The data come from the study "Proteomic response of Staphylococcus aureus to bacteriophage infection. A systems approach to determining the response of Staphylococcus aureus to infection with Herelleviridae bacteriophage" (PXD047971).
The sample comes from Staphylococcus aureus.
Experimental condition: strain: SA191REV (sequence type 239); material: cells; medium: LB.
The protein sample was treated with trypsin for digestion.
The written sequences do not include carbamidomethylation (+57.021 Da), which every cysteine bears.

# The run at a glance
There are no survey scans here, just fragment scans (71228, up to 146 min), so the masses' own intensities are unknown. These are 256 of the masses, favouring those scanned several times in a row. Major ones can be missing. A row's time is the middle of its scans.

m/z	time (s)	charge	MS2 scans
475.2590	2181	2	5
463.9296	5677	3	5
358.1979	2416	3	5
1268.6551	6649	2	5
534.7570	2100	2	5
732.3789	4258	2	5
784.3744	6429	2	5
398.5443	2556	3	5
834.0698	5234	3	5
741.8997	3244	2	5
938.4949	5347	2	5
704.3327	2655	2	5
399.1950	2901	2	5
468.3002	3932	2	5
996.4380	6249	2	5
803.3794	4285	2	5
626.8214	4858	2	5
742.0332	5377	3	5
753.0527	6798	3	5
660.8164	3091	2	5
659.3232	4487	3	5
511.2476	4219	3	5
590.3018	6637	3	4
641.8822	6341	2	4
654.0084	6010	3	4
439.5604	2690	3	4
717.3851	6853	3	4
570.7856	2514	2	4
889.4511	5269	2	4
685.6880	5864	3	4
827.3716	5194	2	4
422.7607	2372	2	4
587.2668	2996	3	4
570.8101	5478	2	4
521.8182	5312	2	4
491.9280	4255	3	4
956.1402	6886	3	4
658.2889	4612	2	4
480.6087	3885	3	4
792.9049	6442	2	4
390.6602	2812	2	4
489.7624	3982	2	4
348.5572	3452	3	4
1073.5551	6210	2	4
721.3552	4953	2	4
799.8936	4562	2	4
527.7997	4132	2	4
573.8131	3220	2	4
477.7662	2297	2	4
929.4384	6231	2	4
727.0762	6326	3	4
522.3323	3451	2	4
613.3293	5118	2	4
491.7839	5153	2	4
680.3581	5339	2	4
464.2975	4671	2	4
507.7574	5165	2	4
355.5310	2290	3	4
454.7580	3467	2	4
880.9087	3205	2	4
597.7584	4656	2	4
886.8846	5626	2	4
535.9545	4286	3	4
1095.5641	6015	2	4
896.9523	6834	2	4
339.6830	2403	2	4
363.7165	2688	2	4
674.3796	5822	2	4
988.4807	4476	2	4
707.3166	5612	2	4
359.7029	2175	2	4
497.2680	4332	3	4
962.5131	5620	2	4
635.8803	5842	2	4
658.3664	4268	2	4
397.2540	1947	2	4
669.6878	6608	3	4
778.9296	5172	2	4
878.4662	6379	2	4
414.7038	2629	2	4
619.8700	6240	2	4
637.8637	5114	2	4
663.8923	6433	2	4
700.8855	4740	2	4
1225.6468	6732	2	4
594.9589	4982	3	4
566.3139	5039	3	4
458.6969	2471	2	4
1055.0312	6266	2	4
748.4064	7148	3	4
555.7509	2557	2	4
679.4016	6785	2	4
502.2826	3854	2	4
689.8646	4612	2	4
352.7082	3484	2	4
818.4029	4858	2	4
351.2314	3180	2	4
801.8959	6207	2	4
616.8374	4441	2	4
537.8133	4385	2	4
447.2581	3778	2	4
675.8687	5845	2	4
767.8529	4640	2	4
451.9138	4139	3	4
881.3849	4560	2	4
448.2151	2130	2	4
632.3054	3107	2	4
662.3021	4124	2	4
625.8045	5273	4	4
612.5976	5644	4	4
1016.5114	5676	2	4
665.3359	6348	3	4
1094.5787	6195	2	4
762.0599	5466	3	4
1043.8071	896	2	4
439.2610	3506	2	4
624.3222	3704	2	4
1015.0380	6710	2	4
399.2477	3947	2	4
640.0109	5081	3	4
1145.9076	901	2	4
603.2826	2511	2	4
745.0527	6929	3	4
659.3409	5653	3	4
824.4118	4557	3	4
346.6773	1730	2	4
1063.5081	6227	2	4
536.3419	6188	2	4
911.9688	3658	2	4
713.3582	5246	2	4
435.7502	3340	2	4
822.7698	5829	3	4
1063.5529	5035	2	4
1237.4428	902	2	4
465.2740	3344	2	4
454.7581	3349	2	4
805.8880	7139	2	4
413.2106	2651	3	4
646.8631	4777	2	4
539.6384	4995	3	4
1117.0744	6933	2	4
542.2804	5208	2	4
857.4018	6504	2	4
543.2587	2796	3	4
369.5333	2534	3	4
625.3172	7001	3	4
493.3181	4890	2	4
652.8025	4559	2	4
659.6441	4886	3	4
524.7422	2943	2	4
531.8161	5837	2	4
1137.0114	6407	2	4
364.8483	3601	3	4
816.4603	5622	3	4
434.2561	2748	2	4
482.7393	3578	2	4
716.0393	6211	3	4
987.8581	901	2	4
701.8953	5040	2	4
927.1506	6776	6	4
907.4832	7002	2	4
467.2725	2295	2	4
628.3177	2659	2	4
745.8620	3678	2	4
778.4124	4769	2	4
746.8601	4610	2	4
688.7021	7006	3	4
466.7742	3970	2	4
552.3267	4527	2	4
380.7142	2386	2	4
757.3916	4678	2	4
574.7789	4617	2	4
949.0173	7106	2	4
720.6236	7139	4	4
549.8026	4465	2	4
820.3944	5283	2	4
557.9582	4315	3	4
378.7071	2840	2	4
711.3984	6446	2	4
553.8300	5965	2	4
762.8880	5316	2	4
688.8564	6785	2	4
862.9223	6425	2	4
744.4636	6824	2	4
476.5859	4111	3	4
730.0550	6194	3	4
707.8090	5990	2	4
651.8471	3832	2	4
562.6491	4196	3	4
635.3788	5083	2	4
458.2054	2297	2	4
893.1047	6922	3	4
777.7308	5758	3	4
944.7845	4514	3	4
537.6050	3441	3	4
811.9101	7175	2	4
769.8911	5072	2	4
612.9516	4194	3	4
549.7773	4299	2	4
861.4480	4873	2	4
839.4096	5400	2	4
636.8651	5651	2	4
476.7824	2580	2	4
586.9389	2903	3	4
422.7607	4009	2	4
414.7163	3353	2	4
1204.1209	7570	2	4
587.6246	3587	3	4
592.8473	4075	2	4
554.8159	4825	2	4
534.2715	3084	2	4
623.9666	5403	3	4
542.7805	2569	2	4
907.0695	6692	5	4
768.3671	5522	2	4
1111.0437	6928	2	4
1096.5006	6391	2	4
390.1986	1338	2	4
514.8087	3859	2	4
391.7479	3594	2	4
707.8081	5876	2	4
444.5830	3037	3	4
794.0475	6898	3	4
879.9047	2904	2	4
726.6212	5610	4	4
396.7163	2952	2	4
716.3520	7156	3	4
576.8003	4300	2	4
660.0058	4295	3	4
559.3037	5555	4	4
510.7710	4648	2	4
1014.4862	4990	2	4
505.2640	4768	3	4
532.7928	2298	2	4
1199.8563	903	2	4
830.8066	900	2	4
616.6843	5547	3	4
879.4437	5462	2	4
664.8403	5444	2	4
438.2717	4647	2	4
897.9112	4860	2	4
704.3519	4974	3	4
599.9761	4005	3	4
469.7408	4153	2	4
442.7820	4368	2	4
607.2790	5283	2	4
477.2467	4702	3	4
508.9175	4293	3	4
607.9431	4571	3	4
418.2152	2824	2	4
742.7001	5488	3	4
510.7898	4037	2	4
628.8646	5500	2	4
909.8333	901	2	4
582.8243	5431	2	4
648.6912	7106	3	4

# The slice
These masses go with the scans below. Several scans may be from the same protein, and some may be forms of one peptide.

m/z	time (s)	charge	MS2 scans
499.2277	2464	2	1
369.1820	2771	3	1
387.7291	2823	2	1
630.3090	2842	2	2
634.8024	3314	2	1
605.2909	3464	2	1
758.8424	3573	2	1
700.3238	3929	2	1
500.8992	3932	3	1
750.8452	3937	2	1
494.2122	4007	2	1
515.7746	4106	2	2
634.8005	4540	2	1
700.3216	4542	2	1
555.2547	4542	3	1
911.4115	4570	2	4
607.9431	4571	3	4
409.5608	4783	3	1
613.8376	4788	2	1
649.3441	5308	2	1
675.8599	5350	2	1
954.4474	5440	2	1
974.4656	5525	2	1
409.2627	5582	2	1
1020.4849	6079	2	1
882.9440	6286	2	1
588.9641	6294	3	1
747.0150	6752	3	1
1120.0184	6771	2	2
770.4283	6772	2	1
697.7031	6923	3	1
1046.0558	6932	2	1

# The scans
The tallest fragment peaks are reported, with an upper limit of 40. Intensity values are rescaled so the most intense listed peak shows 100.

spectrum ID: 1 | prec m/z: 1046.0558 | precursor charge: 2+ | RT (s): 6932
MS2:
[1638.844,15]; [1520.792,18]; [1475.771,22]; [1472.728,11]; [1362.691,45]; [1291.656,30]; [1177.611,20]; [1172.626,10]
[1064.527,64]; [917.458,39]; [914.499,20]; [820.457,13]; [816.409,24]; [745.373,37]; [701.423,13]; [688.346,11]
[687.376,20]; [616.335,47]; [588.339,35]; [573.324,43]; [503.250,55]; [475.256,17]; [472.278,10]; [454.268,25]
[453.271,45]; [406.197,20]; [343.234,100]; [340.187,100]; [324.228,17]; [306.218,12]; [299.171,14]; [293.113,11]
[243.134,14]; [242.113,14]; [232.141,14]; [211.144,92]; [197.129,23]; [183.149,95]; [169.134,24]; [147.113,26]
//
Peptide: LPIEYLANIFTAGDTEPVK (firm)
Explained peaks:
* 147.113 = y1
* 169.134 = internal PV-28
* 183.149 = a2
* 197.129 = internal PV
* 211.144 = b2
* 243.134 = internal IE
* 293.113 = internal EY
* 299.171 = internal LAN
* 306.218 = b3-18
* 324.228 = b3
* 340.187 = internal PIE
* 343.234 = y3
* 406.197 = internal IEY
* 453.271 = b4
* 454.268 = y4-18
* 472.278 = y4
* 503.250 = internal PIEY
* 573.324 = y5
* 588.339 = a5
* 616.335 = b5
* 687.376 = internal PIEYLA
* 688.346 = y6
* 745.373 = y7
* 816.409 = y8
* 914.499 = b8
* 917.458 = y9
* 1064.527 = y10
* 1177.611 = y11
* 1291.656 = y12
* 1362.691 = y13
* 1475.771 = y14
* 1638.844 = y15

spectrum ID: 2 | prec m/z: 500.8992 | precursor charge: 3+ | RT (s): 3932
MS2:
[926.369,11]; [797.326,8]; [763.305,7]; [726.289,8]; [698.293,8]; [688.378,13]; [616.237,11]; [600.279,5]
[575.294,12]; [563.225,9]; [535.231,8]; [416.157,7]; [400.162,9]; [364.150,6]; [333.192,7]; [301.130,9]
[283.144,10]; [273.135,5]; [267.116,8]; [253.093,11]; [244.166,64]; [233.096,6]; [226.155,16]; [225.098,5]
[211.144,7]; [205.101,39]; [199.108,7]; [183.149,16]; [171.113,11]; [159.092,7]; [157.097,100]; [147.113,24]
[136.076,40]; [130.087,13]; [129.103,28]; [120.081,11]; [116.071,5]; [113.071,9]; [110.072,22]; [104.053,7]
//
Peptide: TMYFDHYAEVPK (fair)
Explained peaks:
* 104.053 = M immonium
* 110.072 = H immonium
* 120.081 = F immonium
* 129.103 = y1-18
* 130.087 = y1-17
* 136.076 = Y immonium
* 147.113 = y1
* 205.101 = a2
* 226.155 = y2-18
* 233.096 = b2
* 244.166 = y2
* 364.150 = internal YAE
* 400.162 = internal FDH
* 416.157 = internal DHY
* 563.225 = internal YFDH
* 688.378 = y6-18

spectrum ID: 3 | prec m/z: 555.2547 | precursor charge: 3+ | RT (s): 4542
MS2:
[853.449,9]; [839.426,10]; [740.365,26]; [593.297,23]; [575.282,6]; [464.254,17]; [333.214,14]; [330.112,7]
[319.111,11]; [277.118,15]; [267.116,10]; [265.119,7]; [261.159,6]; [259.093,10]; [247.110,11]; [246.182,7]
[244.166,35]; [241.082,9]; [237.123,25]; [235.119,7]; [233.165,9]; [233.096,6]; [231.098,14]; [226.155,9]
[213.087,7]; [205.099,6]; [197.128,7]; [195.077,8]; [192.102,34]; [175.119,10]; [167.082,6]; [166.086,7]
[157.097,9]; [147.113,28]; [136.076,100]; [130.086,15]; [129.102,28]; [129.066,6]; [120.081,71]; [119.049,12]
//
Peptide: YTMYFDHYAEVPK (fair)
Explained peaks:
* 120.081 = F immonium
* 129.102 = y1-18
* 130.086 = y1-17
* 136.076 = Y immonium
* 147.113 = y1
* 197.128 = internal VP
* 205.099 = internal TM-28
* 226.155 = y2-18
* 233.096 = internal TM
* 237.123 = a2
* 244.166 = y2
* 247.110 = b2-18
* 265.119 = b2

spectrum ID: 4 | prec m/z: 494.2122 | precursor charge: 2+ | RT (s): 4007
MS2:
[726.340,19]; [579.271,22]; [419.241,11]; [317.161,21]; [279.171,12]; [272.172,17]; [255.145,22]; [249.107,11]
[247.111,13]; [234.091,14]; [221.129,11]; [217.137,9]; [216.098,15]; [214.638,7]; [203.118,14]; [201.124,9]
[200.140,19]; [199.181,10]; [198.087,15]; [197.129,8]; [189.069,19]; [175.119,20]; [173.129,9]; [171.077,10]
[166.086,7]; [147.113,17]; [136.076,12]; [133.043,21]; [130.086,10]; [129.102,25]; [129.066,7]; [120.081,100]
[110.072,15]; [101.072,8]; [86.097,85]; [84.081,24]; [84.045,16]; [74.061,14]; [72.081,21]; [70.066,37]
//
Peptide: CTFCFPR (firm)
Explained peaks:
* 70.066 = P immonium
* 74.061 = T immonium
* 120.081 = F immonium
* 133.043 = a1
* 175.119 = y1
* 234.091 = a2
* 255.145 = y2-17
* 272.172 = y2
* 419.241 = y3
* 579.271 = y4
* 726.340 = y5

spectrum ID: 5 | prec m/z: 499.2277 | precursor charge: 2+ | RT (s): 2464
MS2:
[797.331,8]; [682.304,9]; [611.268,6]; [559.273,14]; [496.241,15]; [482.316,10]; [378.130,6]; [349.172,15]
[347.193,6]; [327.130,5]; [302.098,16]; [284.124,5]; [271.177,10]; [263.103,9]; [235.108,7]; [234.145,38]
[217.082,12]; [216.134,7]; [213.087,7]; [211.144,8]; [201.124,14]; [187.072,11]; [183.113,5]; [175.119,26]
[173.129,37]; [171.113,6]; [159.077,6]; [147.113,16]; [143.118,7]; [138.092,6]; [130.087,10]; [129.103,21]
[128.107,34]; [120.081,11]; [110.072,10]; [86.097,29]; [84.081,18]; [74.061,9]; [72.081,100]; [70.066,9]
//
Peptide: VTDADFDSK (firm)
Explained peaks:
* 72.081 = V immonium
* 74.061 = T immonium
* 84.081 = K-17 immonium
* 120.081 = F immonium
* 129.103 = y1-18
* 130.087 = y1-17
* 147.113 = y1
* 159.077 = internal DA-28
* 173.129 = a2
* 183.113 = b2-18
* 187.072 = internal DA
* 201.124 = b2
* 216.134 = y2-18
* 217.082 = internal TD
* 234.145 = y2
* 235.108 = internal DF-28
* 263.103 = internal DF
* 302.098 = internal DAD
* 349.172 = y3
* 378.130 = internal DFD
* 496.241 = y4
* 611.268 = y5
* 682.304 = y6
* 797.331 = y7

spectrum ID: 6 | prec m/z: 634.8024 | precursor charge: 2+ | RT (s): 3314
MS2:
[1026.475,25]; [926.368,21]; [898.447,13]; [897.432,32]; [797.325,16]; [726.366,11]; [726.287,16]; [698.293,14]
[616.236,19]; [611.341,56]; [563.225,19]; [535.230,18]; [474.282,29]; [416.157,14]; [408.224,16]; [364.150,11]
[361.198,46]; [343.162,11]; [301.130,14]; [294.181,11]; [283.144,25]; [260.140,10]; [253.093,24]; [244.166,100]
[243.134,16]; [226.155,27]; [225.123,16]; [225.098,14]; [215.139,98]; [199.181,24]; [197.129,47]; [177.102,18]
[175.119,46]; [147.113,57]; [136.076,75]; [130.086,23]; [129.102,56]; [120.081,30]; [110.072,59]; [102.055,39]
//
Peptide: YFDHYAEVPK (firm)
Explained peaks:
* 102.055 = E immonium
* 110.072 = H immonium
* 120.081 = F immonium
* 129.102 = y1-18
* 130.086 = y1-17
* 136.076 = Y immonium
* 147.113 = y1
* 226.155 = y2-18
* 244.166 = y2
* 283.144 = a2
* 364.150 = internal YAE
* 416.157 = internal DHY
* 535.230 = a4
* 563.225 = b4
* 698.293 = a5
* 726.287 = b5
* 797.325 = b6
* 926.368 = b7

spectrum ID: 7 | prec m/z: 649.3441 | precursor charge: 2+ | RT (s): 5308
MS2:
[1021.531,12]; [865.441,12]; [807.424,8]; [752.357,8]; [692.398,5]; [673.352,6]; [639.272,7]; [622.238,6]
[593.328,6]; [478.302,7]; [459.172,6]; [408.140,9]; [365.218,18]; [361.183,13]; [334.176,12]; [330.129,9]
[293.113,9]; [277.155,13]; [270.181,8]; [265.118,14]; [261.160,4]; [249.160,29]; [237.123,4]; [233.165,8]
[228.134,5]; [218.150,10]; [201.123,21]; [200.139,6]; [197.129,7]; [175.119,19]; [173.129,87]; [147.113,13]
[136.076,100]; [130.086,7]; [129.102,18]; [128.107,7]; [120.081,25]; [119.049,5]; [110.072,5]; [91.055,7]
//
Peptide: YLGVLLYDADR (firm)
Explained peaks:
* 136.076 = Y immonium
* 175.119 = y1
* 249.160 = a2
* 270.181 = internal LGV
* 277.155 = b2
* 334.176 = b3
* 361.183 = y3
* 639.272 = y5
* 752.357 = y6
* 865.441 = y7
* 1021.531 = y9
Probably co-isolated: SIYEDVDIFAK/2 at m/z 650.32, with y1 147.113, b2 201.123, y2 218.150, y3 365.218, y4 478.302, y5 593.328, y6 692.398, y7 807.424

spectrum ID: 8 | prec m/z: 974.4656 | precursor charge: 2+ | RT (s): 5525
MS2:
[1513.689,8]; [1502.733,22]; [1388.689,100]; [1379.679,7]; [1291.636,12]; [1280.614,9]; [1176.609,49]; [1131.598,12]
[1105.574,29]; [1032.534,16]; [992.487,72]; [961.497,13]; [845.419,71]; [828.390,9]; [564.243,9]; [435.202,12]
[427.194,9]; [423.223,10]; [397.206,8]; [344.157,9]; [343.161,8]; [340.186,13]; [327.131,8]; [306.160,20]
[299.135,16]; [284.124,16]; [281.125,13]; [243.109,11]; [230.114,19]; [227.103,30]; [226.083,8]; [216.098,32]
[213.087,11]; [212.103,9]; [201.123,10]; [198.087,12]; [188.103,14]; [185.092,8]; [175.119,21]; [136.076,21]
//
Peptide: NTTQNPDAIFPAIEEMR isolated at M+1 (firm)
Explained peaks:
* 175.119 = y1
* 185.092 = internal PD-28
* 188.103 = a2
* 198.087 = b2-18
* 212.103 = internal NP
* 213.087 = internal PD
* 216.098 = b2
* 230.114 = internal TQ
* 243.109 = internal QN
* 284.124 = internal PDA
* 299.135 = b3-18
* 306.160 = y2
* 327.131 = internal NPD
* 344.157 = internal TQN
* 397.206 = internal PDAI
* 427.194 = b4-18
* 435.202 = y3
* 564.243 = y4
* 828.390 = y7-17
* 845.419 = y7
* 992.487 = y8
* 1105.574 = y9
* 1176.609 = y10
* 1291.636 = y11
* 1388.689 = y12
* 1502.733 = y13

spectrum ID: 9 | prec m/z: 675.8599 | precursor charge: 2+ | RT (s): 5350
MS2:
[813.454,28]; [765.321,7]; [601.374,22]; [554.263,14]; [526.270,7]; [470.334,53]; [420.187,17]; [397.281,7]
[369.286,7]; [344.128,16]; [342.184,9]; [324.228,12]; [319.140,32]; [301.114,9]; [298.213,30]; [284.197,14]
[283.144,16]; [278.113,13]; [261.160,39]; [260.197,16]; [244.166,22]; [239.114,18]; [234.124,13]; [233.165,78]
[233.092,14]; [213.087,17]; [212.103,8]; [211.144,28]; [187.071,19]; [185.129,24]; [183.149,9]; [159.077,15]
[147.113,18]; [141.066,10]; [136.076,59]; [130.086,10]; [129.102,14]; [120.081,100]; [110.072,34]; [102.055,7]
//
Peptide: IFYNPDMPLIK (firm)
Explained peaks:
* 120.081 = F immonium
* 129.102 = y1-18
* 130.086 = y1-17
* 136.076 = Y immonium
* 147.113 = y1
* 183.149 = internal PL-28
* 211.144 = internal PL
* 212.103 = internal NP
* 213.087 = internal PD
* 233.165 = a2
* 260.197 = y2
* 261.160 = b2
* 278.113 = internal YN
* 324.228 = internal PLI
* 342.184 = internal MPL
* 344.128 = internal PDM
* 470.334 = y4
* 554.263 = internal PDMPL
* 601.374 = y5
* 813.454 = y7

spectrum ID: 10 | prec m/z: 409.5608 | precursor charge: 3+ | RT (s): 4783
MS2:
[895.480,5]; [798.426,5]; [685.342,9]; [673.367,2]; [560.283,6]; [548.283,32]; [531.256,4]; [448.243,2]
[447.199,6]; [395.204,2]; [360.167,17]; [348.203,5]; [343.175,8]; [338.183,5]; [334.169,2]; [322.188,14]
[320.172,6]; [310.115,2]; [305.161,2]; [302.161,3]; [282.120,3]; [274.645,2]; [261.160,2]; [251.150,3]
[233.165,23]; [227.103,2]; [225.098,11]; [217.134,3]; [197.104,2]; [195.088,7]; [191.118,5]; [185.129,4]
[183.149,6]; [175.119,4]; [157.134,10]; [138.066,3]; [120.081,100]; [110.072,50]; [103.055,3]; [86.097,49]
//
Peptide: LAFPLHPEFR (firm)
Explained peaks:
* 86.097 = L/I immonium
* 110.072 = H immonium
* 120.081 = F immonium
* 157.134 = a2
* 175.119 = y1
* 185.129 = b2
* 227.103 = internal PE
* 251.150 = internal LH
* 274.645 = y4^2
* 305.161 = y2-17
* 322.188 = y2
* 334.169 = y5-18^2
* 343.175 = y5^2
* 348.203 = internal PLH
* 448.243 = y7^2
* 531.256 = y4-17
* 548.283 = y4
* 685.342 = y5
* 798.426 = y6
* 895.480 = y7

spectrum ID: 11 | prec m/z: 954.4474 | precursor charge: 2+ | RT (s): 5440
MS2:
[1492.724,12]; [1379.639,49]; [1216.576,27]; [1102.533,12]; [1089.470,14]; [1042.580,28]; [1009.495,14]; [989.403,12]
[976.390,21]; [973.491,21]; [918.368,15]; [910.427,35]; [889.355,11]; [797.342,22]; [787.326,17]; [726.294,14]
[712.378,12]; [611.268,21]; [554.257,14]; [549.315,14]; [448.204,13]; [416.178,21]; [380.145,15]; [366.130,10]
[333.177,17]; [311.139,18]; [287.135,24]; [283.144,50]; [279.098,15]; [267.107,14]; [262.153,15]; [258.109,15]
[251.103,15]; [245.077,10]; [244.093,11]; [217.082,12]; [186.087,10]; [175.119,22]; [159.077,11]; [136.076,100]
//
Peptide: TGQEIYNENFYGGIFR (firm)
Explained peaks:
* 136.076 = Y immonium
* 159.077 = b2
* 175.119 = y1
* 186.087 = internal GQ
* 244.093 = internal NE
* 258.109 = internal QE
* 287.135 = b3
* 416.178 = b4
* 549.315 = y5
* 712.378 = y6
* 973.491 = y8
* 1102.533 = y9
* 1216.576 = y10
* 1379.639 = y11
* 1492.724 = y12
Probably co-isolated: YFTDYMLSYDYDADK/2 at m/z 955.40, with b2 311.139, y3 333.177, y4 448.204, y5 611.268, y6 726.294, y7 889.355, y8 976.390, y9 1089.470

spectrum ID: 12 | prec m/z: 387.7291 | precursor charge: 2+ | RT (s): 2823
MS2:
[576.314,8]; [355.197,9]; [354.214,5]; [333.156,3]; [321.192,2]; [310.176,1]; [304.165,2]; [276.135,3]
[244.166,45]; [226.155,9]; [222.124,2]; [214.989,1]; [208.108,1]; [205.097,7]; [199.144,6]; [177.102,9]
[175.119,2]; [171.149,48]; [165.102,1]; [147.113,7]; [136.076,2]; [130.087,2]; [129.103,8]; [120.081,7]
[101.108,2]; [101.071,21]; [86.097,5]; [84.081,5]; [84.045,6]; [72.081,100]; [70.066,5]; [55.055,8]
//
Peptide: VVGFQPK (good)
Explained peaks:
* 70.066 = P immonium
* 72.081 = V immonium
* 84.045 = Q-17 immonium
* 84.081 = K-17 immonium
* 101.071 = Q immonium
* 101.108 = K immonium
* 120.081 = F immonium
* 129.103 = y1-18
* 130.087 = y1-17
* 147.113 = y1
* 171.149 = a2
* 177.102 = internal GF-28
* 199.144 = b2
* 205.097 = internal GF
* 226.155 = y2-18
* 244.166 = y2
* 276.135 = internal FQ
* 304.165 = internal VGF
* 333.156 = internal GFQ
* 354.214 = y3-18
* 355.197 = y3-17
* 576.314 = y5

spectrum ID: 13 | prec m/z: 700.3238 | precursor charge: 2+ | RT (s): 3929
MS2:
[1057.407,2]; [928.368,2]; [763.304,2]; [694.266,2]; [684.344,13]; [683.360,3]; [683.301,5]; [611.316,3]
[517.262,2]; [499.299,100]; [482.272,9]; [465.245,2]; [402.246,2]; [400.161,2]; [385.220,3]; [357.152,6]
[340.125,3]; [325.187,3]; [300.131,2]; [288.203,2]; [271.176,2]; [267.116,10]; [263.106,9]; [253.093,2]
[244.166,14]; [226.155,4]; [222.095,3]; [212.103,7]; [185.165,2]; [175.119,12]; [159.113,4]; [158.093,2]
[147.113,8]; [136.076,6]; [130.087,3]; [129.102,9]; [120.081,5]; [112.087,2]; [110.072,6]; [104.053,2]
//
Against scan 6, this peptide measures about 131.04 Da heavier. The peaks in common include scan 6's y1 and y2. Moved by the same mass: that scan's b4 to 694.266 (b5 here), b6 to 928.368 (b7 here), b7 to 1057.407 (b8 here).
Peptide: MYFDHYAEVPK (good)
Explained peaks:
* 104.053 = M immonium
* 110.072 = H immonium
* 120.081 = F immonium
* 129.102 = y1-18
* 130.087 = y1-17
* 136.076 = Y immonium
* 147.113 = y1
* 226.155 = y2-18
* 244.166 = y2
* 267.116 = a2
* 400.161 = internal FDH
* 694.266 = b5
* 928.368 = b7
* 1057.407 = b8

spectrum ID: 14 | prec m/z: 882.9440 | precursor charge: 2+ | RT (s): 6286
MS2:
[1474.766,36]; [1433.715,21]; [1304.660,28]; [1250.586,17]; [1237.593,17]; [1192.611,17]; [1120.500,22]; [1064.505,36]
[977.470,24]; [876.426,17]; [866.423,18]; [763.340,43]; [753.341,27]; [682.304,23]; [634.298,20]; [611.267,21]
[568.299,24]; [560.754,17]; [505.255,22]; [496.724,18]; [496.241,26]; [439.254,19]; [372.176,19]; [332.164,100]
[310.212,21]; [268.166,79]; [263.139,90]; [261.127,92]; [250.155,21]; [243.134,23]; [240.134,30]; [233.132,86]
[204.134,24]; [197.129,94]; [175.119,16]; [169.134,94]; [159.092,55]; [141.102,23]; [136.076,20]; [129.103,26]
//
Peptide: M[Oxidation]IAPVLEELAADYEGK (firm)
Explained peaks:
* 129.103 = y1-18
* 136.076 = Y immonium
* 197.129 = b2-64
* 204.134 = y2
* 233.132 = a2
* 261.127 = b2
* 268.166 = b3-64
* 310.212 = internal PVL
* 332.164 = b3
* 372.176 = internal LEE
* 439.254 = internal PVLE
* 496.241 = y4
* 568.299 = internal PVLEE
* 611.267 = y5
* 682.304 = y6
* 753.341 = y7
* 866.423 = y8
* 1237.593 = y11
* 1433.715 = y13

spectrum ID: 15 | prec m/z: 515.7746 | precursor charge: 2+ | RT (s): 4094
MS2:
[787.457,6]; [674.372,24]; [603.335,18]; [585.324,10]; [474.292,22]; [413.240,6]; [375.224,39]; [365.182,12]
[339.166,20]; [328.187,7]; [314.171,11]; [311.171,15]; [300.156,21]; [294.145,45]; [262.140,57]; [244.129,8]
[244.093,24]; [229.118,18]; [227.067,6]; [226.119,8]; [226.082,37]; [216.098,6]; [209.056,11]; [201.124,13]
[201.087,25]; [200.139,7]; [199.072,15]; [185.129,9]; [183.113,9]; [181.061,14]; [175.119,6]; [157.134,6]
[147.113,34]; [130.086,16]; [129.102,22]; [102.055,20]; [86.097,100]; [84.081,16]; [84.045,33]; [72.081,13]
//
Peptide: ENLAEVLDK (firm)
Explained peaks:
* 72.081 = V immonium
* 84.045 = E-18 immonium
* 84.081 = K-17 immonium
* 86.097 = L/I immonium
* 102.055 = a1
* 129.102 = y1-18
* 130.086 = y1-17
* 147.113 = y1
* 157.134 = internal LA-28
* 185.129 = internal LA
* 201.087 = internal AE
* 201.124 = internal EV-28
* 216.098 = a2
* 226.082 = b2-18
* 227.067 = b2-17
* 229.118 = internal EV
* 244.093 = b2
* 244.129 = y2-18
* 262.140 = y2
* 300.156 = internal AEV
* 314.171 = internal LAE
* 328.187 = internal VLD
* 339.166 = b3-18
* 375.224 = y3
* 413.240 = internal LAEV
* 474.292 = y4
* 585.324 = y5-18
* 603.335 = y5
* 674.372 = y6
* 787.457 = y7

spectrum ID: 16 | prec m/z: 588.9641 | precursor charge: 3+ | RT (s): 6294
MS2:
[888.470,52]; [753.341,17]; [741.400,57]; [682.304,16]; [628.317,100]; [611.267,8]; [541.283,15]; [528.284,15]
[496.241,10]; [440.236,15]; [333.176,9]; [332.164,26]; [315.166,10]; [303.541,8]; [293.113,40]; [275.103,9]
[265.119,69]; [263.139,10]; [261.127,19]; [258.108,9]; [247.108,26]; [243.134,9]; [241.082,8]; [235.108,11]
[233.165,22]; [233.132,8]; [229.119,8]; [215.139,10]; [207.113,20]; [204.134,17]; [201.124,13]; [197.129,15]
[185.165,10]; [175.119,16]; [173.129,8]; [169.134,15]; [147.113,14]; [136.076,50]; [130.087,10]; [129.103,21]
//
The same neutral mass as scan 14, in a different charge state and at about the same time. The peaks in common include that scan's b2, b3, y2, y4, y5, y6 and y7.
Peptide: M[Oxidation]IAPVLEELAADYEGK (firm)
Explained peaks:
* 129.103 = y1-18
* 130.087 = y1-17
* 136.076 = Y immonium
* 147.113 = y1
* 197.129 = b2-64
* 204.134 = y2
* 233.132 = a2
* 258.108 = internal AAD
* 261.127 = b2
* 315.166 = y3-18
* 332.164 = b3
* 333.176 = y3
* 496.241 = y4
* 528.284 = b5
* 611.267 = y5
* 682.304 = y6
* 753.341 = y7

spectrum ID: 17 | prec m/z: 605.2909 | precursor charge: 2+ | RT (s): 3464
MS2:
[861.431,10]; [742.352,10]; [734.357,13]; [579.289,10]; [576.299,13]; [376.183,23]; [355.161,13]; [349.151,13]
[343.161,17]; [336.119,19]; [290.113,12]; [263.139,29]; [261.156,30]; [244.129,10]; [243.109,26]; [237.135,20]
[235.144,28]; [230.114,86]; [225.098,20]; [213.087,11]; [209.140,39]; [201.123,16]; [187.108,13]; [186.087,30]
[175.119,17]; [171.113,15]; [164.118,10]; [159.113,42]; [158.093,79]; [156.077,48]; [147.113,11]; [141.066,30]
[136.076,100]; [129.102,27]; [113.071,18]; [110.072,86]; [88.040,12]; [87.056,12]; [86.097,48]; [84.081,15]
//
Peptide: not identified

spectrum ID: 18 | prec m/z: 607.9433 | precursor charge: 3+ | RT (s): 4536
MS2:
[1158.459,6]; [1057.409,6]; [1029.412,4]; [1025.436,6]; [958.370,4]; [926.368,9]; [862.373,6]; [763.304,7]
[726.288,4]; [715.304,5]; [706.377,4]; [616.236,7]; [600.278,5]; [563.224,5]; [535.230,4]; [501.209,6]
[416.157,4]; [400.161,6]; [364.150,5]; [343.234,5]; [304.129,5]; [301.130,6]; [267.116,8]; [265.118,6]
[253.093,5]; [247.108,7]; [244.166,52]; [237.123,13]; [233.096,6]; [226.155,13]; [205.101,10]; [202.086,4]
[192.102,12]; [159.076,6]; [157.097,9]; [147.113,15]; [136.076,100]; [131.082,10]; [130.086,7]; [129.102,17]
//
Peptide: GTYTMYFDHYAEVPK (good)
Explained peaks:
* 129.102 = y1-18
* 130.086 = y1-17
* 131.082 = a2
* 136.076 = Y immonium
* 147.113 = y1
* 159.076 = b2
* 205.101 = internal TM-28
* 226.155 = y2-18
* 233.096 = internal TM
* 237.123 = internal TY-28
* 244.166 = y2
* 247.108 = internal TY-18
* 253.093 = internal DH
* 265.118 = internal TY
* 301.130 = internal HY
* 304.129 = b3-18
* 343.234 = y3
* 364.150 = internal YAE
* 400.161 = internal FDH
* 416.157 = internal DHY
* 501.209 = internal HYAE
* 563.224 = internal YFDH
* 706.377 = y6

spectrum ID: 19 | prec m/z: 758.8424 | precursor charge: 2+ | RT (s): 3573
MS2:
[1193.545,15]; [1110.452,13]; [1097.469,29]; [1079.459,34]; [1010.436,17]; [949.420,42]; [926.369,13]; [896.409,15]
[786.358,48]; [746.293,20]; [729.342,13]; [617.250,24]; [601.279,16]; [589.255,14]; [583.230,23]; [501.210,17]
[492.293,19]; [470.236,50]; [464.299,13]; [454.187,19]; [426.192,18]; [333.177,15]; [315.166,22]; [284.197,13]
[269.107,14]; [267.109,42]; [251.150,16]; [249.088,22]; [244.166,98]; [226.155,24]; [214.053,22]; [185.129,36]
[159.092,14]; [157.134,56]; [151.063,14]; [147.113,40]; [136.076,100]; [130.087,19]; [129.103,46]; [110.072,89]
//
Peptide: no reliable match

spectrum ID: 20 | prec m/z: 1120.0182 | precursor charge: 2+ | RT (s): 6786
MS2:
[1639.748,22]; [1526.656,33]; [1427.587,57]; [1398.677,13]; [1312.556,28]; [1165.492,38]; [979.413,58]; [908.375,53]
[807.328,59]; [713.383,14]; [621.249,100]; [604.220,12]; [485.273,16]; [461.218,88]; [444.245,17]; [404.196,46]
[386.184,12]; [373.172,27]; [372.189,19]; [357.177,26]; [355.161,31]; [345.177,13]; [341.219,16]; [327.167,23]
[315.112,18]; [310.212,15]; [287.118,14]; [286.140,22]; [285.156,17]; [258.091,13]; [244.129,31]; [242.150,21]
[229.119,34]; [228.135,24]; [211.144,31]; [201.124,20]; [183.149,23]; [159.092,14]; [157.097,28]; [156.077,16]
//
Peptide: VESGVQLVDFWATWCGPCK (firm)
Explained peaks:
* 157.097 = internal GV
* 159.092 = W immonium
* 201.124 = a2
* 228.135 = internal VQ
* 229.119 = b2
* 242.150 = internal QL
* 244.129 = internal SGV
* 258.091 = internal PC
* 285.156 = internal GVQ
* 315.112 = internal CGP
* 341.219 = internal VQL
* 345.177 = a4
* 355.161 = b4-18
* 372.189 = internal SGVQ
* 373.172 = b4
* 386.184 = y3-18
* 404.196 = y3
* 461.218 = y4
* 604.220 = y5-17
* 621.249 = y5
* 713.383 = b7
* 807.328 = y6
* 908.375 = y7
* 979.413 = y8
* 1165.492 = y9
* 1312.556 = y10
* 1427.587 = y11
* 1526.656 = y12
* 1639.748 = y13

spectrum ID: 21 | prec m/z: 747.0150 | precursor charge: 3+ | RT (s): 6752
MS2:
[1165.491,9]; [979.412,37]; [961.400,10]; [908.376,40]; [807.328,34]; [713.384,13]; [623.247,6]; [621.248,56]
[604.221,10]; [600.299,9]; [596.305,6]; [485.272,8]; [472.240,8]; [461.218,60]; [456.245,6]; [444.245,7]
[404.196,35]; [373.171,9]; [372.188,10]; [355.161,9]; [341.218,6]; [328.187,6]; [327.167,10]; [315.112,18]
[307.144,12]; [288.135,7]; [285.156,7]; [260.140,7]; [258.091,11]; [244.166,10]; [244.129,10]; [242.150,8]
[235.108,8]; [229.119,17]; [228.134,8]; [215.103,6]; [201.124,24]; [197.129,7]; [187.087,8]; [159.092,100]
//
Same neutral mass as scan 20, in a different charge state. The peaks in common include that scan's b7, y3, y4, y5, y6, y7, y8 and y9.
Peptide: VESGVQLVDFWATWCGPCK (firm)
Explained peaks:
* 159.092 = W immonium
* 201.124 = a2
* 215.103 = internal VD
* 228.134 = internal VQ
* 229.119 = b2
* 242.150 = internal QL
* 244.129 = internal SGV
* 258.091 = internal PC
* 260.140 = internal TW-28
* 285.156 = internal GVQ
* 288.135 = internal TW
* 307.144 = y2
* 315.112 = internal CGP
* 328.187 = internal LVD
* 341.218 = internal VQL
* 355.161 = b4-18
* 372.188 = internal SGVQ
* 373.171 = b4
* 404.196 = y3
* 444.245 = a5
* 456.245 = internal QLVD
* 461.218 = y4
* 472.240 = b5
* 600.299 = b6
* 604.221 = y5-17
* 621.248 = y5
* 713.384 = b7
* 807.328 = y6
* 908.376 = y7
* 961.400 = y8-18
* 979.412 = y8
* 1165.491 = y9

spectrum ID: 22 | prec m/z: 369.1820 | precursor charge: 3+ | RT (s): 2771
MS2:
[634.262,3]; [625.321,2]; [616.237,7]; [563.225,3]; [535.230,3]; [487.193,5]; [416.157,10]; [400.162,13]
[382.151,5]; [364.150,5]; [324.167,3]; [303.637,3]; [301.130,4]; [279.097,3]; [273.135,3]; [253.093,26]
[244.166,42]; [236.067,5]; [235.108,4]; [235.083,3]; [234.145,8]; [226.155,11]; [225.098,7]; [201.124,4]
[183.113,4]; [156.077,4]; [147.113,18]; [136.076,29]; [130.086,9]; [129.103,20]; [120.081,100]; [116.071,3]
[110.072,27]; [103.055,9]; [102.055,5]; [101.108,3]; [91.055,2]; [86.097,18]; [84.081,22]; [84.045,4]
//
Compared with scan 6, this peptide measures about 163.07 Da lighter. The peaks in common include scan 6's y1 and y2. Moved by the same mass: scan 6's b4 to 400.162 (b3 here), b5 to 563.225 (b4 here), b6 to 634.262 (b5 here).
Peptide: FDHYAEVPK (firm)
Explained peaks:
* 84.045 = E-18 immonium
* 84.081 = K-17 immonium
* 101.108 = K immonium
* 102.055 = E immonium
* 110.072 = H immonium
* 120.081 = F immonium
* 129.103 = y1-18
* 130.086 = y1-17
* 136.076 = Y immonium
* 147.113 = y1
* 225.098 = internal DH-28
* 226.155 = y2-18
* 235.108 = a2
* 244.166 = y2
* 253.093 = internal DH
* 273.135 = internal HY-28
* 301.130 = internal HY
* 364.150 = internal YAE
* 400.162 = b3
* 416.157 = internal DHY
* 487.193 = internal DHYA
* 535.230 = a4
* 563.225 = b4
* 634.262 = b5

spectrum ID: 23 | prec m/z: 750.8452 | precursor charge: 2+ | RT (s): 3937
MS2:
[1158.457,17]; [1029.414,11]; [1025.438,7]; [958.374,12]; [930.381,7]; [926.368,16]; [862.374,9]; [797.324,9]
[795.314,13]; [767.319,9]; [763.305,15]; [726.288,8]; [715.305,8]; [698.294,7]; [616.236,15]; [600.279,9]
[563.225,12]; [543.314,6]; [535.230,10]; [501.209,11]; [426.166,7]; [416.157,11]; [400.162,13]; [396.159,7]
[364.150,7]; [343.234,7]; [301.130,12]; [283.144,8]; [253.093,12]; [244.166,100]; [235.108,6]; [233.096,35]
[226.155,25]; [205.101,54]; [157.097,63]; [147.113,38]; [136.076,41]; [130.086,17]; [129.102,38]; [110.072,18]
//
Against scan 13, the neutral mass is about 101.04 Da heavier. Shared peaks include scan 13's y1 and y2. Moved by the same mass: that scan's b5 to 795.314 (b6 here), b7 to 1029.414 (b8 here), b8 to 1158.457 (b9 here).
Peptide: TMYFDHYAEVPK (firm)
Explained peaks:
* 110.072 = H immonium
* 129.102 = y1-18
* 130.086 = y1-17
* 136.076 = Y immonium
* 147.113 = y1
* 205.101 = a2
* 226.155 = y2-18
* 233.096 = b2
* 235.108 = internal YA
* 244.166 = y2
* 253.093 = internal DH
* 301.130 = internal HY
* 343.234 = y3
* 364.150 = internal YAE
* 396.159 = b3
* 400.162 = internal FDH
* 416.157 = internal DHY
* 426.166 = internal YFD
* 501.209 = internal HYAE
* 543.314 = y5
* 563.225 = internal YFDH
* 767.319 = a6
* 795.314 = b6
* 930.381 = a7
* 958.374 = b7
* 1029.414 = b8
* 1158.457 = b9

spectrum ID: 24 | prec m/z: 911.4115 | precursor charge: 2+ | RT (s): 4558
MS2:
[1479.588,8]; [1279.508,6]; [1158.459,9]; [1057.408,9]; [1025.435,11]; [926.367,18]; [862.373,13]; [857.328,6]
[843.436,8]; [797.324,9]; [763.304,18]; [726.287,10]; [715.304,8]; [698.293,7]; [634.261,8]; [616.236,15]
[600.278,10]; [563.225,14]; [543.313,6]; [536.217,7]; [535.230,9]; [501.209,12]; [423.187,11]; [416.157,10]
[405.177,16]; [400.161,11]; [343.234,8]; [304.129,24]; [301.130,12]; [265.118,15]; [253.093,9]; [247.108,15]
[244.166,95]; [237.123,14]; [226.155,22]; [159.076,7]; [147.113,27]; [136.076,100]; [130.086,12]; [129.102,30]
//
Same neutral mass as scan 18, in a different charge state and at about the same time. Recurring here: that scan's b2, y1, y2 and y3.
Peptide: GTYTMYFDHYAEVPK (firm)
Explained peaks:
* 129.102 = y1-18
* 130.086 = y1-17
* 136.076 = Y immonium
* 147.113 = y1
* 159.076 = b2
* 226.155 = y2-18
* 237.123 = internal TY-28
* 244.166 = y2
* 247.108 = internal TY-18
* 253.093 = internal DH
* 265.118 = internal TY
* 301.130 = internal HY
* 304.129 = b3-18
* 343.234 = y3
* 400.161 = internal FDH
* 405.177 = b4-18
* 416.157 = internal DHY
* 423.187 = b4
* 501.209 = internal HYAE
* 536.217 = b5-18
* 543.313 = y5
* 563.225 = internal YFDH
* 843.436 = y7
* 1279.508 = b10
* 1479.588 = b12

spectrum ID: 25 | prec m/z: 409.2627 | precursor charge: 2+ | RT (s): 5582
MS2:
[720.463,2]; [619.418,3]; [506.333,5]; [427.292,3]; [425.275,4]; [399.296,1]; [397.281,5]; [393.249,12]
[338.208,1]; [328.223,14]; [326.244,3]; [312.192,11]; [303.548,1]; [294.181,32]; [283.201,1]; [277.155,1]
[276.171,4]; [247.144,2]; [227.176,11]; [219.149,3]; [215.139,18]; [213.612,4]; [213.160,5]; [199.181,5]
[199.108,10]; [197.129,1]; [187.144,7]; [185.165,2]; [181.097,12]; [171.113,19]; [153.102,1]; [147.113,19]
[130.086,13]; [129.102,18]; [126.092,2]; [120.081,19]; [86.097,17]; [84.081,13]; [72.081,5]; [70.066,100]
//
Peptide: PTLIVFK (firm)
Explained peaks:
* 70.066 = P immonium
* 72.081 = V immonium
* 84.081 = K-17 immonium
* 86.097 = L/I immonium
* 120.081 = F immonium
* 129.102 = y1-18
* 130.086 = y1-17
* 147.113 = y1
* 171.113 = a2
* 181.097 = b2-18
* 185.165 = internal IV-28
* 187.144 = internal TL-28
* 197.129 = internal TL-18
* 199.108 = b2
* 199.181 = internal LI-28
* 213.160 = internal IV
* 215.139 = internal TL
* 219.149 = internal VF-28
* 227.176 = internal LI
* 247.144 = internal VF
* 276.171 = y2-18
* 277.155 = y2-17
* 294.181 = y2
* 312.192 = b3
* 326.244 = internal LIV
* 328.223 = internal TLI
* 393.249 = y3
* 397.281 = a4
* 425.275 = b4
* 427.292 = internal TLIV
* 506.333 = y4
* 619.418 = y5
* 720.463 = y6

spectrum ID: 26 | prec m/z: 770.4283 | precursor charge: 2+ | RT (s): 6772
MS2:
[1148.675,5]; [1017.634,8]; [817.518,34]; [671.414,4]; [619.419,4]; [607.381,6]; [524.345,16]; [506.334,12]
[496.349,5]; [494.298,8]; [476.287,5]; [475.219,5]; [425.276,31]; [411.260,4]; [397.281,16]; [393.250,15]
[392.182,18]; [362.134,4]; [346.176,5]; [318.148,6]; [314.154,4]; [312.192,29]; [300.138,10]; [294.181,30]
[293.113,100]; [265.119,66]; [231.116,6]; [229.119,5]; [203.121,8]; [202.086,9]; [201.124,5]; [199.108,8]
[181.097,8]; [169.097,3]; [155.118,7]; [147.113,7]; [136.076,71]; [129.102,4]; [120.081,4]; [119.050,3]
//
Compared with scan 25, the neutral mass is about 722.33 Da heavier. The peaks in common include that scan's y1, y2, y3, y4 and y5.
Peptide: YEVMSIPTLIVFK (firm)
Explained peaks:
* 120.081 = F immonium
* 129.102 = y1-18
* 136.076 = Y immonium
* 147.113 = y1
* 181.097 = internal PT-18
* 199.108 = internal PT
* 201.124 = internal SI
* 203.121 = internal VM-28
* 229.119 = internal EV
* 231.116 = internal VM
* 265.119 = a2
* 293.113 = b2
* 294.181 = y2
* 300.138 = internal VMS-18
* 312.192 = internal IPT
* 318.148 = internal VMS
* 392.182 = b3
* 393.250 = y3
* 425.276 = internal IPTL
* 506.334 = y4
* 524.345 = internal PTLIV
* 619.419 = y5
* 671.414 = internal PTLIVF
* 817.518 = y7
* 1017.634 = y9
* 1148.675 = y10

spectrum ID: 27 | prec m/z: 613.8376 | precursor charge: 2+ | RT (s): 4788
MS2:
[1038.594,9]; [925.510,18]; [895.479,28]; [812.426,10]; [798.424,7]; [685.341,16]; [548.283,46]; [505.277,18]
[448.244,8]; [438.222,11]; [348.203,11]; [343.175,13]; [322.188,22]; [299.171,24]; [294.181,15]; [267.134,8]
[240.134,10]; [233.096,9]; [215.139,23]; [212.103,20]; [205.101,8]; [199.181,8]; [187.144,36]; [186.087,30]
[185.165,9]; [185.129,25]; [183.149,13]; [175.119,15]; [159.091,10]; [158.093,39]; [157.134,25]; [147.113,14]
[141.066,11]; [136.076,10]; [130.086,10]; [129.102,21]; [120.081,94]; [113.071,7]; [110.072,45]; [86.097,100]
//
Same neutral mass as scan 10, at another charge and at about the same time. Shared peaks include that scan's y1, y2, y4, y5, y5^2, y6, y7 and y7^2.
Peptide: LAFPLHPEFR (firm)
Explained peaks:
* 86.097 = L/I immonium
* 110.072 = H immonium
* 120.081 = F immonium
* 157.134 = a2
* 158.093 = y1-17
* 175.119 = y1
* 185.129 = b2
* 322.188 = y2
* 343.175 = y5^2
* 348.203 = internal PLH
* 448.244 = y7^2
* 548.283 = y4
* 685.341 = y5
* 798.424 = y6
* 895.479 = y7

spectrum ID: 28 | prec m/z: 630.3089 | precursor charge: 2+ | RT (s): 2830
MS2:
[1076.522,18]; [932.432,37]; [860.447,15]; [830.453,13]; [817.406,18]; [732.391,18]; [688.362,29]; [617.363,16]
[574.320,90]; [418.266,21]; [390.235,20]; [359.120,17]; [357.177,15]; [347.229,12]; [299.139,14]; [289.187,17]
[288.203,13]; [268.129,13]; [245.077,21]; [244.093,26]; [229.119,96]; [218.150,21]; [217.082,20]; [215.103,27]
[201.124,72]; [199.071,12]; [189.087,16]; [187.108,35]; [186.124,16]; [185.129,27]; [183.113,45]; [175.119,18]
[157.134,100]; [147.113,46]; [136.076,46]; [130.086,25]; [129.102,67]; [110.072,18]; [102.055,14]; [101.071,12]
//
Peptide: LDVDENPSTAAK (firm)
Explained peaks:
* 102.055 = E immonium
* 129.102 = y1-18
* 130.086 = y1-17
* 147.113 = y1
* 187.108 = internal DV-28
* 189.087 = internal ST
* 201.124 = a2
* 215.103 = internal DV
* 217.082 = internal DE-28
* 218.150 = y2
* 229.119 = b2
* 244.093 = internal EN
* 245.077 = internal DE
* 289.187 = y3
* 357.177 = internal PSTA
* 359.120 = internal DEN
* 390.235 = y4
* 574.320 = y6
* 688.362 = y7
* 817.406 = y8
* 932.432 = y9

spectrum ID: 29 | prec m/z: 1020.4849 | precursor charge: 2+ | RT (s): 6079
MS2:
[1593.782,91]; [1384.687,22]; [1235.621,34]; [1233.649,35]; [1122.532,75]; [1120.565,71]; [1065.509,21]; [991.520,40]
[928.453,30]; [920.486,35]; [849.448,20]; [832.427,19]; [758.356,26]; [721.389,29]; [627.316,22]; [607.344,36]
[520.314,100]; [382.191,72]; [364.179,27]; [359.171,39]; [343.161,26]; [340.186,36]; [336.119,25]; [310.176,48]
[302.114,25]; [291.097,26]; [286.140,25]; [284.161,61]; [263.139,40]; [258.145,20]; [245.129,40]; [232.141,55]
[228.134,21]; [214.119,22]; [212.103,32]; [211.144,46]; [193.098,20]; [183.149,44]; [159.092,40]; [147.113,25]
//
Peptide: DGIGYDWIEAAQNSPIYK (firm)
Explained peaks:
* 147.113 = y1
* 159.092 = W immonium
* 228.134 = internal GIG
* 258.145 = a3
* 286.140 = b3
* 310.176 = y2
* 336.119 = internal GYD
* 343.161 = b4
* 520.314 = y4
* 607.344 = y5
* 721.389 = y6
* 832.427 = y7-17
* 849.448 = y7
* 920.486 = y8
* 991.520 = y9
* 1120.565 = y10
* 1233.649 = y11

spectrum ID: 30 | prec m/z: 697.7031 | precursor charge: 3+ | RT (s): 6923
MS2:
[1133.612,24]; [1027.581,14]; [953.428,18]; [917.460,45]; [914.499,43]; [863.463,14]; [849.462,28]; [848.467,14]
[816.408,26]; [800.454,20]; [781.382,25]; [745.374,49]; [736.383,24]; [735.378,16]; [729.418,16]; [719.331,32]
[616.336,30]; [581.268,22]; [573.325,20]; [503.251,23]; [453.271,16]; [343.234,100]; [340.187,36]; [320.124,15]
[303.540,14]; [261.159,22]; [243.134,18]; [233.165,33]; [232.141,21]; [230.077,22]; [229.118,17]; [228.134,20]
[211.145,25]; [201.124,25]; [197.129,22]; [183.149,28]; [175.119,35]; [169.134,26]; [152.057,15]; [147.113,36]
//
The same neutral mass as scan 1, in a different charge state and at about the same time. Recurring here: scan 1's b5, b8, y1, y3, y5, y7, y8 and y9.
Peptide: LPIEYLANIFTAGDTEPVK (firm)
Explained peaks:
* 147.113 = y1
* 169.134 = internal PV-28
* 183.149 = a2
* 197.129 = internal PV
* 211.145 = b2
* 228.134 = internal NI
* 233.165 = internal IF-28
* 243.134 = internal IE
* 261.159 = internal IF
* 340.187 = internal PIE
* 343.234 = y3
* 453.271 = b4
* 503.251 = internal PIEY
* 573.325 = y5
* 616.336 = b5
* 729.418 = b6
* 745.374 = y7
* 800.454 = b7
* 816.408 = y8
* 914.499 = b8
* 917.460 = y9
* 1027.581 = b9

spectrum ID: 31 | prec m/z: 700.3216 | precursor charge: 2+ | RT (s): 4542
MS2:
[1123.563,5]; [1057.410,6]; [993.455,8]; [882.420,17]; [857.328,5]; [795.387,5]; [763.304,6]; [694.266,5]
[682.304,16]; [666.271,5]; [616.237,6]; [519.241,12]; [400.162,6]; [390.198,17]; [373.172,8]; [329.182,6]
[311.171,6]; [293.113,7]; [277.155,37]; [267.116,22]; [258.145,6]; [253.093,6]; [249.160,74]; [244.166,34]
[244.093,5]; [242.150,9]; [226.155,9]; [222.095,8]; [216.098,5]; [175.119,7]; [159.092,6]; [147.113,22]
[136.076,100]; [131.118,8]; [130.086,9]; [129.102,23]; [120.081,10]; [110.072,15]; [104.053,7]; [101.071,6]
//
The same precursor as scan 13, but 10 min later. Shared peaks include scan 13's b5, b8, y1 and y2.
Peptide: MYFDHYAEVPK (firm)
Explained peaks:
* 104.053 = M immonium
* 110.072 = H immonium
* 120.081 = F immonium
* 129.102 = y1-18
* 130.086 = y1-17
* 136.076 = Y immonium
* 147.113 = y1
* 226.155 = y2-18
* 244.166 = y2
* 253.093 = internal DH
* 267.116 = a2
* 400.162 = internal FDH
* 666.271 = a5
* 694.266 = b5
* 857.328 = b6
* 1057.410 = b8

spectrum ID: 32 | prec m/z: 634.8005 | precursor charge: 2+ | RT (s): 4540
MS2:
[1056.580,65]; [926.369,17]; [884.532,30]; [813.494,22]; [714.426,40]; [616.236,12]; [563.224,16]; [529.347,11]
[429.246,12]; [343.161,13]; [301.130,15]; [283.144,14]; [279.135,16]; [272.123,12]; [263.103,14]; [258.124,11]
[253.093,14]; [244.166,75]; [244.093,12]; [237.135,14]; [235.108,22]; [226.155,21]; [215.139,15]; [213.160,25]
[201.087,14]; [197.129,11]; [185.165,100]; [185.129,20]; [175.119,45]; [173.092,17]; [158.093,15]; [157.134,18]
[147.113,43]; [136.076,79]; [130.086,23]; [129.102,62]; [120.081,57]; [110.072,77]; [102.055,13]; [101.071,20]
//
Same precursor as scan 6, but 20 min later. The peaks in common include that scan's b4, b7, y1 and y2.
Peptide: YFDHYAEVPK (fair)
Explained peaks:
* 102.055 = E immonium
* 110.072 = H immonium
* 120.081 = F immonium
* 129.102 = y1-18
* 130.086 = y1-17
* 136.076 = Y immonium
* 147.113 = y1
* 226.155 = y2-18
* 244.166 = y2
* 283.144 = a2
* 563.224 = b4
* 926.369 = b7

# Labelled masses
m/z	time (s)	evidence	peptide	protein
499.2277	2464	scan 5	VTDADFDSK	trxA
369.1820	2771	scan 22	FDHYAEVPK	fusA
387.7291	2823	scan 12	VVGFQPK	trxA
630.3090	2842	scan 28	LDVDENPSTAAK	trxA
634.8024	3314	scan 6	YFDHYAEVPK	fusA
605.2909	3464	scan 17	unknown	-
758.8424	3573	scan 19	unknown	-
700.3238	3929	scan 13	MYFDHYAEVPK	fusA
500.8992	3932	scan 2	TMYFDHYAEVPK (uncertain)	fusA, if the peptide is right
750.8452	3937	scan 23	TMYFDHYAEVPK	fusA
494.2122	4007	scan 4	CTFCFPR	narH
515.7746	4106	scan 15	ENLAEVLDK	trxA
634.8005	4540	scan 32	YFDHYAEVPK (uncertain)	fusA, if the peptide is right
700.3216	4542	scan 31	MYFDHYAEVPK	fusA
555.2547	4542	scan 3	YTMYFDHYAEVPK (uncertain)	fusA, if the peptide is right
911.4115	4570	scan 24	GTYTMYFDHYAEVPK	fusA
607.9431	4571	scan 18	GTYTMYFDHYAEVPK	fusA
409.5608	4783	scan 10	LAFPLHPEFR	narH
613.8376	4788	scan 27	LAFPLHPEFR	narH
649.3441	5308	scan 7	YLGVLLYDADR	narH
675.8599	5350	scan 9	IFYNPDMPLIK	narH
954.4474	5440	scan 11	TGQEIYNENFYGGIFR	narH
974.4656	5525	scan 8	NTTQNPDAIFPAIEEMR isolated at M+1	narH
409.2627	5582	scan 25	PTLIVFK	trxA
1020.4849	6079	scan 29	DGIGYDWIEAAQNSPIYK	narH
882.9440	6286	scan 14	M[Oxidation]IAPVLEELAADYEGK	trxA
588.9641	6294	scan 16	M[Oxidation]IAPVLEELAADYEGK	trxA
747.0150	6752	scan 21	VESGVQLVDFWATWCGPCK	trxA
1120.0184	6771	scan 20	VESGVQLVDFWATWCGPCK	trxA
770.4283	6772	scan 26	YEVMSIPTLIVFK	trxA
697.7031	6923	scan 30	LPIEYLANIFTAGDTEPVK	narH
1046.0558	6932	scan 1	LPIEYLANIFTAGDTEPVK	narH

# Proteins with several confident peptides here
- Scans 1, 4, 7, 8, 9, 10, 11, 27, 29 and 30: 8 peptides of Nitrate reductase (narH, A0AA40JMX6). These scans cover residues 90-100, 244-250, 269-279, 315-332, 339-348, 370-405 and 503-518 of its 519 residues.
- Scans 5, 12, 14, 15, 16, 20, 21, 25, 26 and 28: 8 peptides of Thioredoxin (trxA, P0A0K6). These scans cover residues 6-49, 55-79 and 87-102 of its 104 residues.
- Scans 6, 13, 18, 22, 23, 24 and 31: 5 peptides of Elongation factor G (fusA, P68790). These scans cover residues 666-680 of its 693 residues. Scans 2, 3 and 32 may belong here too.